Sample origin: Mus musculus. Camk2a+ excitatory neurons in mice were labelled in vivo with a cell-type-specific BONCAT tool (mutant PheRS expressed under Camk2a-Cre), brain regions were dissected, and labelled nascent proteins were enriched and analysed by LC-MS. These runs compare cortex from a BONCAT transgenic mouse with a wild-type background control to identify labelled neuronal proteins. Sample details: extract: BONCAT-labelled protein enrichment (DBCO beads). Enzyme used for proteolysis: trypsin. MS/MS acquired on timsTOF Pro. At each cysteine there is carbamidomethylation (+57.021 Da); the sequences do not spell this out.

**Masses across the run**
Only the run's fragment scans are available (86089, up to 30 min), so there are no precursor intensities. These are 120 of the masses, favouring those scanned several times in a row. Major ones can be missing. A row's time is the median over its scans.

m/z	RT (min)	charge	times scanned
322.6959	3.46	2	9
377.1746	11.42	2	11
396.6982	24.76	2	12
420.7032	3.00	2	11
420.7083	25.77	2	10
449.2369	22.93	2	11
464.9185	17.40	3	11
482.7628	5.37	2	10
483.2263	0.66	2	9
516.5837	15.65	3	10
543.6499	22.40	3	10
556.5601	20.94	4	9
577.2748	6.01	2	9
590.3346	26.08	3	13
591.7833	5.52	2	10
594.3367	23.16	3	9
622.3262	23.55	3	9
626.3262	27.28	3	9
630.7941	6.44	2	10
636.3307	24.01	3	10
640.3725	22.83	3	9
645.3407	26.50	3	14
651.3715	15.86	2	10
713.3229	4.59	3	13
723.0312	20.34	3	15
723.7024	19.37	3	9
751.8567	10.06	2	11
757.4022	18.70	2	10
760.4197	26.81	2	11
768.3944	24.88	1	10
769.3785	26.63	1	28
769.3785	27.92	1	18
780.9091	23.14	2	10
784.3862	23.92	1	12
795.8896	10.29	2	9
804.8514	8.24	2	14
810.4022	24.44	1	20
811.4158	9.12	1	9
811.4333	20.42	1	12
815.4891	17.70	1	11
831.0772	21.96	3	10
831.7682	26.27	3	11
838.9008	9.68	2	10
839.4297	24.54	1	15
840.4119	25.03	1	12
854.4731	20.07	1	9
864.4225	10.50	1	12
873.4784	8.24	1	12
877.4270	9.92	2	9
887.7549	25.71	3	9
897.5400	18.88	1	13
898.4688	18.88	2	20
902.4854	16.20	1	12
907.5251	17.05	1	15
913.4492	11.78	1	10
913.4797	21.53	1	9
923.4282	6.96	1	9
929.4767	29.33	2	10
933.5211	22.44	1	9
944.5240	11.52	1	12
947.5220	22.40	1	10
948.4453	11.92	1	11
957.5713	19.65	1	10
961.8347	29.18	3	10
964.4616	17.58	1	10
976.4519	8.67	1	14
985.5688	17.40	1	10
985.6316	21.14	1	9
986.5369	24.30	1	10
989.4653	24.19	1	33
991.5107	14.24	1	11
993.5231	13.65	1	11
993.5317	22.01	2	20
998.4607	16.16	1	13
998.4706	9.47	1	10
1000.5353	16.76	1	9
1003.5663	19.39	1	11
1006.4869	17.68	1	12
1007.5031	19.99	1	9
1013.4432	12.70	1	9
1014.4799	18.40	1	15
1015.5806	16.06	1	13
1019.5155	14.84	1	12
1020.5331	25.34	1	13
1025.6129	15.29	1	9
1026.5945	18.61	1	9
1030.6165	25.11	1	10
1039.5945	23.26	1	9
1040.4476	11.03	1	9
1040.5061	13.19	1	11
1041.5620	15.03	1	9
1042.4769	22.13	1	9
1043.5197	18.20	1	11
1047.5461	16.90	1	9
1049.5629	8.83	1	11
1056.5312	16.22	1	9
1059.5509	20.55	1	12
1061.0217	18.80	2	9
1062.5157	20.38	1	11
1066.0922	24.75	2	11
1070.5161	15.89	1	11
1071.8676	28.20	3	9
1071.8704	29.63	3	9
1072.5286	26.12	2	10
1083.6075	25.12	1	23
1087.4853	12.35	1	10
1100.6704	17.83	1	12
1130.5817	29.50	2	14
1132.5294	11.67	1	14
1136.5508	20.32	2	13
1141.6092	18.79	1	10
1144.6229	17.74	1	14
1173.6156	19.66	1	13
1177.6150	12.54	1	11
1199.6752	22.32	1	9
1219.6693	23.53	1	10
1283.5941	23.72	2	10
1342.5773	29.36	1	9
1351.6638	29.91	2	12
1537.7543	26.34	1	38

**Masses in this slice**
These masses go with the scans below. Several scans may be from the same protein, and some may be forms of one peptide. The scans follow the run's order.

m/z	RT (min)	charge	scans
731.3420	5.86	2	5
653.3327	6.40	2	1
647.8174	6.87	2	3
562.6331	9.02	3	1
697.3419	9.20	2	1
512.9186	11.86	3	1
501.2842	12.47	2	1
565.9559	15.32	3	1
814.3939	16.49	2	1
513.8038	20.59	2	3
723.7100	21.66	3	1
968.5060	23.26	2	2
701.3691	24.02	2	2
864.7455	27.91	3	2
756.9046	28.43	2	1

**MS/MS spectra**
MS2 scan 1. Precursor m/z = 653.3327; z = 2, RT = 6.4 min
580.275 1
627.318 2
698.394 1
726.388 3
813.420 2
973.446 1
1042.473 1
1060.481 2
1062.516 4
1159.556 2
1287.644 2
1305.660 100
Candidates, best first:
1. SRPQSAVSCSVK - confident, 99%
Peaks accounted for: y5 580.28, y10 1062.52, b6 627.32, b7 +V 726.39, b8 +S 813.42, b9 +C 973.45, b10 +S 1060.48, b11 +V 1159.56, b10-18 1042.47, a7 698.39, parent 1305.66

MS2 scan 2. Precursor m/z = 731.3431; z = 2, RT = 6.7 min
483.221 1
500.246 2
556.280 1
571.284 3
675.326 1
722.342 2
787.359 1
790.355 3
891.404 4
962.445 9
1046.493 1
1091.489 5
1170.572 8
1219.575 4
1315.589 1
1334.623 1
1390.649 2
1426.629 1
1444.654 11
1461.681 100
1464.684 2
Candidates, best first:
1. AGNKEATDEELER - confident, 99%
Peaks accounted for: y5 675.33, y6 +D 790.36, y7 +T 891.40, y8 +A 962.45, y9 +E 1091.49, y10 +K 1219.58, y12 +GN 1390.65, b5 500.25, b6 +A 571.28, b8 +TD 787.36, b5-17 483.22, parent-18^2 722.34, parent 1461.68

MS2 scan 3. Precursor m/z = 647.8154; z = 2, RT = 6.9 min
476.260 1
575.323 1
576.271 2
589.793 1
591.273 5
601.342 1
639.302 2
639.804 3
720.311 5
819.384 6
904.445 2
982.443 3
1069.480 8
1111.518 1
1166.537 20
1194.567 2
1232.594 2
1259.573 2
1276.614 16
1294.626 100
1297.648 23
Candidates, best first:
1. KPSYVEAESER - confident, 99%
Peaks accounted for: y5 591.27, y6 +E 720.31, y7 +V 819.38, y8 +Y 982.44, y9 +S 1069.48, y10 +P 1166.54, b5 575.32, b8 +EAE 904.45, parent-17^2 639.30, parent 1294.63

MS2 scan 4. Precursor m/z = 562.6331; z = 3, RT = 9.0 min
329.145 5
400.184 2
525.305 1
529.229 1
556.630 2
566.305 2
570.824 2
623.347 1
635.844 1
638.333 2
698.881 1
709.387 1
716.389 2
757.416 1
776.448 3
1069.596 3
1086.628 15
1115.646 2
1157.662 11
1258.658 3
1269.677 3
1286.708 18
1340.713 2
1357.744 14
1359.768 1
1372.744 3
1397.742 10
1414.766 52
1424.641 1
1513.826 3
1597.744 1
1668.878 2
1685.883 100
Candidates, best first:
1. (fo)-GSVGAEAPGRPPGPRPR - possible, 40%
2. anything else - possible, 60%
Peaks accounted for: y7 776.45, y10 +PGR 1086.63, y11 +A 1157.66, y12 +E 1286.71, y13 +A 1357.74, y14 +G 1414.77, y15 +V 1513.83, y15^2 757.42, b4 329.15, b5 +A 400.18, b6 +E 529.23, y10-17 1069.60, y11-17^2 570.82, y12-17 1269.68, y13-17 1340.71, y14-17 1397.74, y14-18^2 698.88, parent-18^3 556.63, parent 1685.88

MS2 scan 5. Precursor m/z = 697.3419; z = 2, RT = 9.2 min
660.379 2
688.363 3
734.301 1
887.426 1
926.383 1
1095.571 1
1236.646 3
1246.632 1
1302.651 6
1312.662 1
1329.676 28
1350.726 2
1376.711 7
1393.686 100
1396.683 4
Candidates, best first:
1. M(ox)ATGIEDSELRR - possible, 60%
2. anything else - possible, 40%
Peaks accounted for: y5 660.38, y11 1246.63, b7 734.30, y7-17 887.43

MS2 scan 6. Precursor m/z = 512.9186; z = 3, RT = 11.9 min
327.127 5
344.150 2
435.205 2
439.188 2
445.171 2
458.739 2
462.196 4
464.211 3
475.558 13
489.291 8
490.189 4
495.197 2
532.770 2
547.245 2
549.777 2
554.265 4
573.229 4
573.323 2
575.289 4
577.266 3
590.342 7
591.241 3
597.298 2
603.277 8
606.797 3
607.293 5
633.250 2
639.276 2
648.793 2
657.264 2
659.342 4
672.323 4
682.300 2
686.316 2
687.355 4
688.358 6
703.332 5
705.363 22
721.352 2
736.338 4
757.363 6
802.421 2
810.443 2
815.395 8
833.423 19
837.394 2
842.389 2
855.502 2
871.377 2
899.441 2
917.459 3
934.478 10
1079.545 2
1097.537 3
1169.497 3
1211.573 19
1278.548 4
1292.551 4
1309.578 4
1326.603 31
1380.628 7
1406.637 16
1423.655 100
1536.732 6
Candidates, best first:
1. LPDNYTQDTWRK - confident, 99%
Peaks accounted for: y3 +WRK 489.29, y4 +T 590.34, y5 +D 705.36, y6 +Q 833.42, y7 +T 934.48, y8 +Y 1097.54, y9 +N 1211.57, y10 +D 1326.60, y11 +P 1423.66, b5 603.28, y4-17 573.32, y5-18 687.36, y7-17 917.46, y7-18^2 458.74, y10-17 1309.58, y11-17 1406.64, y11-18^2 703.33, b6-18 686.32, parent 1536.73, PDN internal 327.13, PDNY internal 490.19, PDNYT internal 591.24

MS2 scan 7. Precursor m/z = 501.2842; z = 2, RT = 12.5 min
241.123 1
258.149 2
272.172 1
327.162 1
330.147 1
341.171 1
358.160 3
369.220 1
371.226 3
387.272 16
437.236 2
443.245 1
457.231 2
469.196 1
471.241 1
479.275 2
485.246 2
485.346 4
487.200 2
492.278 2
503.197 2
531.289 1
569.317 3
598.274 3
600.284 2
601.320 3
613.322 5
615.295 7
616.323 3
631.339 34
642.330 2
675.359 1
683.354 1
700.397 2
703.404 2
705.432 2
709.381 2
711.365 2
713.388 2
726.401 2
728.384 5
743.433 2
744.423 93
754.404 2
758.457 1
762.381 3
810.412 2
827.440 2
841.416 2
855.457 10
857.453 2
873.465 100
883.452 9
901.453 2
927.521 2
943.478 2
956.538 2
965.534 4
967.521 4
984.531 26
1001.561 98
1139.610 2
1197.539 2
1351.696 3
Candidates, best first:
1. KELEDLVR - confident, 99%
Peaks accounted for: y3 +LVR 387.27, y5 +ED 631.34, y6 +L 744.42, y7 +E 873.47, y7^2 437.24, b2 +KE 258.15, b3 +L 371.23, b5 +ED 615.30, b6 +L 728.38, b7 +V 827.44, y5-18 613.32, y6-18 726.40, y7-18 855.46, b2-17 241.12, b5-17 598.27, b6-17 711.37, b7-17 810.41, parent-18^2 492.28, parent 1001.56, LED internal 358.16, EDLV internal 457.23, LEDL internal 471.24, ELED internal 487.20

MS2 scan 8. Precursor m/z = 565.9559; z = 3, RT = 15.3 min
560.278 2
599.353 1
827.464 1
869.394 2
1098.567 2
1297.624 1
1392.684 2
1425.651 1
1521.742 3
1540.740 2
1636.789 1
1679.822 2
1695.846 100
Candidates, best first:
1. RIESLIDRDYMER - probable, 90%
Peaks accounted for: y6 869.39, y10 1297.62, b5 599.35, b7 +ID 827.46, b12 1521.74, parent-17^3 560.28, parent 1695.85

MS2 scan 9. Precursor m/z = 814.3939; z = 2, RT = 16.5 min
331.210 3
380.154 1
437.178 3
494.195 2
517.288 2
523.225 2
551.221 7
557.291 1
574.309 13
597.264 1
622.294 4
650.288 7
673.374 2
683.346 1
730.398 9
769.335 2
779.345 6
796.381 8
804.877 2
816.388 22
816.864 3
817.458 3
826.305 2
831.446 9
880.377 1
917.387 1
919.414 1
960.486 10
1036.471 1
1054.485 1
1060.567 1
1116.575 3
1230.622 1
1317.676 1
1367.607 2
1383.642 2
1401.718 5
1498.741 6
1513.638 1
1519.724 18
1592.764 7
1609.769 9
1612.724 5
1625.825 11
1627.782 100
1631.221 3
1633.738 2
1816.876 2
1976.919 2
Candidates, best first:
1. EPGGGGGGVETGVGWGVR - confident, 99%
Peaks accounted for: y3 +GVR 331.21, y4 +W 517.29, y5 +G 574.31, y6 +V 673.37, y7 +G 730.40, y8 +T 831.45, y9 +E 960.49, y11 +GV 1116.58, y13 +GG 1230.62, y17 1498.74, b13 1054.49, b5-18 380.15, b6-18 437.18, b7-18 494.20, b8-18 551.22, b9-18 650.29, b11-18 880.38, b13-18 1036.47, parent 1627.78

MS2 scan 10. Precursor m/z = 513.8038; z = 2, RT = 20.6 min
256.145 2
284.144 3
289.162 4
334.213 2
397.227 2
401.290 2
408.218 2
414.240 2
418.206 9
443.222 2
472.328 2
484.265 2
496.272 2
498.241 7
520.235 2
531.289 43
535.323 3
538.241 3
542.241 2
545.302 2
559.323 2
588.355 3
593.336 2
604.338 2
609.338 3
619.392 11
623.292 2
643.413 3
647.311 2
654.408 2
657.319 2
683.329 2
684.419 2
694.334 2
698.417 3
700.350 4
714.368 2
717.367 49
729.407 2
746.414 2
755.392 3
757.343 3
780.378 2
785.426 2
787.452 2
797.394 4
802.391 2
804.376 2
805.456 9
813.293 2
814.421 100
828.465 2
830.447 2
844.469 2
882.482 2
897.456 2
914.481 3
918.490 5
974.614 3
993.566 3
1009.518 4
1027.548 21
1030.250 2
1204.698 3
Candidates, best first: not identified

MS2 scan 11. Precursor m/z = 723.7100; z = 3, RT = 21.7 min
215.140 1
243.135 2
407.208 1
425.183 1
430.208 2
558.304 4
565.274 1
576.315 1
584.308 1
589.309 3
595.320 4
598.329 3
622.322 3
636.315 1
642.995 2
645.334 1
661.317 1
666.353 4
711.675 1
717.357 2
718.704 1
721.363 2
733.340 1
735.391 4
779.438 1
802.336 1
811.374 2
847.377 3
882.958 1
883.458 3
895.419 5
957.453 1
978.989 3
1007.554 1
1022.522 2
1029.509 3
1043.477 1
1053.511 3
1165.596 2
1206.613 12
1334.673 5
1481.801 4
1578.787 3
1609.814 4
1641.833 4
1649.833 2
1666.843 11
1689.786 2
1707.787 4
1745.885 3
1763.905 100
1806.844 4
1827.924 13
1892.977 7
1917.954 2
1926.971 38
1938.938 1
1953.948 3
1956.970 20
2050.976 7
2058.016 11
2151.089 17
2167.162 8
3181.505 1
Candidates, best first:
1. ELYPGQFKPTICHYFIR - confident, 99%
Peaks accounted for: y4 598.33, y5 +H 735.39, y6 +C 895.42, y9 +PTI 1206.61, y11 +FK 1481.80, y12 +Q 1609.81, y13 +G 1666.84, y14 +P 1763.91, y15 +Y 1926.97, y15^3 643.00, b2 +EL 243.14, y13-17 1649.83, y14-18 1745.89, a2 215.14, PGQF internal 430.21, PGQFK internal 558.30

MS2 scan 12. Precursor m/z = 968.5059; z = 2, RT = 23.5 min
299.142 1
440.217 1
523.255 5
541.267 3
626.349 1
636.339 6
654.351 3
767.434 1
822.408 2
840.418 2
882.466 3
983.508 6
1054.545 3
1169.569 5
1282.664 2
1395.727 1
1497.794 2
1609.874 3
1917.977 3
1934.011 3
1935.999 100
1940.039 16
Candidates, best first:
1. SKWSFLFSLADLKS(ph)VK - likely, 75%
2. KPEGTINSVGFMDTRKR - unlikely, 5%
3. anything else - unlikely, 20%
More than one sequence is compatible with the scan.
Peaks accounted for (top candidate): y4 541.27, y5 +L 654.35, y7 +AD 840.42, b8 983.51, b11 +LAD 1282.66, b12 +L 1395.73, y4-18 523.26, y5-18 636.34, y7-18 822.41, parent 1936.00

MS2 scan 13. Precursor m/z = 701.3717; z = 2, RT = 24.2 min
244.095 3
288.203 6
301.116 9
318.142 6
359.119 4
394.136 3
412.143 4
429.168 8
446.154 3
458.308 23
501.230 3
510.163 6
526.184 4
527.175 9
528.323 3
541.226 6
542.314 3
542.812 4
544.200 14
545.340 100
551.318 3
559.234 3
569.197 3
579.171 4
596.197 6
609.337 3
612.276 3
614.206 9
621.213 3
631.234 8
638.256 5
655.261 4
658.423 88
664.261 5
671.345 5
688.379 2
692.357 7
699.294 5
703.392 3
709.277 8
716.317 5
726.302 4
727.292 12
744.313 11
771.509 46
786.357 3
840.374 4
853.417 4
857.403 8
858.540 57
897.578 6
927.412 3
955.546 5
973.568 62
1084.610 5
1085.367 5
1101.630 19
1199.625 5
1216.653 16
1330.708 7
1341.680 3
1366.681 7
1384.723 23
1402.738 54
Candidates, best first:
1. ANDQDSLISGILR - confident, 99%
Peaks accounted for: y2 +LR 288.20, y4 +GI 458.31, y5 +S 545.34, y6 +I 658.42, y7 +L 771.51, y8 +S 858.54, y9 +D 973.57, y10 +Q 1101.63, y10^2 551.32, y11 +D 1216.65, y12 +N 1330.71, b3 +AND 301.12, b4 +Q 429.17, b5 +D 544.20, b6 +S 631.23, b7 +L 744.31, b8 +I 857.40, y9-18 955.55, y10-17 1084.61, y10-18^2 542.31, y11-17 1199.63, b4-17 412.14, b5-18 526.18, b5-17 527.18, b6-17 614.21, b7-18 726.30, b7-17 727.29, b8-17 840.37, b9-17 927.41, a7 716.32, parent-18^2 692.36, DQ internal 244.10, DQD internal 359.12, DQDS internal 446.15

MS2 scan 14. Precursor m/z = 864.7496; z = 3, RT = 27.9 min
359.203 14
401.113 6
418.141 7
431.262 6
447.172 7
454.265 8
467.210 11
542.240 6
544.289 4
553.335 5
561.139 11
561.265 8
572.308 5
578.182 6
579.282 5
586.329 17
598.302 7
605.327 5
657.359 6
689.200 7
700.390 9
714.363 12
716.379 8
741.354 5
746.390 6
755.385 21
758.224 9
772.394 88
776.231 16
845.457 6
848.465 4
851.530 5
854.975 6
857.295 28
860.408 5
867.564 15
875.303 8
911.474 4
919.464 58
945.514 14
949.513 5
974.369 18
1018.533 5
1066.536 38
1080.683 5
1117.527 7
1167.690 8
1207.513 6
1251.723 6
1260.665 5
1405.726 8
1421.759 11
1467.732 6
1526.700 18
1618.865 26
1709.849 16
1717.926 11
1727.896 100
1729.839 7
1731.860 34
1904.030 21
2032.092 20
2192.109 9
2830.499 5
Candidates, best first:
1. CEQCQ(-nh3)SVVKPDIVFFGENLPSR - possible, 40%
2. CEQ(-nh3)CQSVVKPDIVFFGENLPSR - unlikely, 35%
3. anything else - unlikely, 25%
The doubt is over which residue is modified.
Peaks accounted for (top candidate): y3 +PSR 359.20, y5 +NL 586.33, y7 +GE 772.39, y8 +F 919.46, y9 +F 1066.54, y14 1618.87, y15 +V 1717.93, y17 +SV 1904.03, b3 +CEQ 418.14, b5 +CQ(-nh3) 689.20, b6 +S 776.23, b7 +V 875.30, b8 +V 974.37, b13 1526.70, b19^2 1117.53, y11-18 1260.67, b3-17 401.11, b4-17 561.14, b6-18 758.22, b7-18 857.30, KPDI internal 454.27, PDIVF internal 572.31

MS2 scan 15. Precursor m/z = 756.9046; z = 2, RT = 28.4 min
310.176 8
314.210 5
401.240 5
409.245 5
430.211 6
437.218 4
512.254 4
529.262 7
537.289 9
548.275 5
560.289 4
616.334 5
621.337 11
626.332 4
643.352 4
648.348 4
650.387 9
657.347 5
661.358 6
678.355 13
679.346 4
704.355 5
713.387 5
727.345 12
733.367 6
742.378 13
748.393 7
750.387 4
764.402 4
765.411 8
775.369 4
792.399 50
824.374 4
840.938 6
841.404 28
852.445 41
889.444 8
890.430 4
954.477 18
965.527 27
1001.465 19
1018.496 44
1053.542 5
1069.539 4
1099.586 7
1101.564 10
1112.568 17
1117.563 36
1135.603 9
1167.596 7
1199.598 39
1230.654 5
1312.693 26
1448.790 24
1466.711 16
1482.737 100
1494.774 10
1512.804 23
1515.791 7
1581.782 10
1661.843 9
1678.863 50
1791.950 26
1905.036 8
Candidates, best first:
1. SLLSM(ox)LSDLQVYK - confident, 99%
Peaks accounted for: y2 +YK 310.18, y3 +V 409.25, y5 +LQ 650.39, y6 +D 765.41, y7 +S 852.45, y8 +L 965.53, y9 +M(ox) 1112.57, y10 +S 1199.60, y11 +L 1312.69, y12^2 +L 713.39, b3 +SLL 314.21, b4 +S 401.24, b5 +M(ox) 548.28, b6 +L 661.36, b7 +S 748.39, y10-64 1135.60, b6-18 643.35, parent 1512.80
Further peaks fit a co-eluting peptide: HIADLAGNPEVILPVPAFNVINGGSHAGNK [z=4] - b4 437.22, b6 621.34, b7 678.36, y8 727.35, b8 792.40, y10 954.48, b10 1018.50, y11 1053.54, b11 1117.56, b12 1230.65, y15 1482.74, y17 1678.86, y18 1791.95, y19 1905.04

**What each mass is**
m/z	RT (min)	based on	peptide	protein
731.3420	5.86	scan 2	AGNKEATDEELER	Cul4a
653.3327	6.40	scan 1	SRPQSAVSCSVK	Cobl
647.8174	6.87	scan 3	KPSYVEAESER	Cobl
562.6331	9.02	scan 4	(fo)-GSVGAEAPGRPPGPRPR (only a guess)	Dlg3, if the peptide is right
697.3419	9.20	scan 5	M(ox)ATGIEDSELRR (uncertain)	Cul4a, if the peptide is right
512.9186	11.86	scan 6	LPDNYTQDTWRK	Cul4a
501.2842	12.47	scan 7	KELEDLVR	Sirt2
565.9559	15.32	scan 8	RIESLIDRDYMER	Cul4a (or a close relative)
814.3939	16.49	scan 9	EPGGGGGGVETGVGWGVR	Dlg3
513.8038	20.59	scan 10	unassigned	-
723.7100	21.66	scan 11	ELYPGQFKPTICHYFIR	Sirt2
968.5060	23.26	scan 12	SKWSFLFSLADLKS(ph)VK (uncertain)	Tbc1d15, if the peptide is right
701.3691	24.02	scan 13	ANDQDSLISGILR	Tbc1d15
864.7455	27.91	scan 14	CEQCQ(-nh3)SVVKPDIVFFGENLPSR (only a guess)	Sirt2, if the peptide is right
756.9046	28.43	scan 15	SLLSM(ox)LSDLQVYK	Cul4a

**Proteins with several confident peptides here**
- Scans 1 and 3: 2 peptides of Protein cordon-bleu (Cobl, Q5NBX1). These scans cover residues 911-922 and 1216-1226 of its 1337 residues.
- Scans 2, 6, 8 and 15: 4 peptides of Cullin-4A (Cul4a, Q3TCH7). These scans cover residues 54-65, 216-228, 419-431 and 735-747 of its 759 residues. 1 of the peptides could also come from a close relative. Scan 5 may belong here too.
- Scans 7 and 11: 2 peptides of NAD-dependent protein deacetylase sirtuin-2 (Sirt2, Q8VDQ8). These scans cover residues 137-153 and 339-346 of its 389 residues. Scan 14 may belong here too.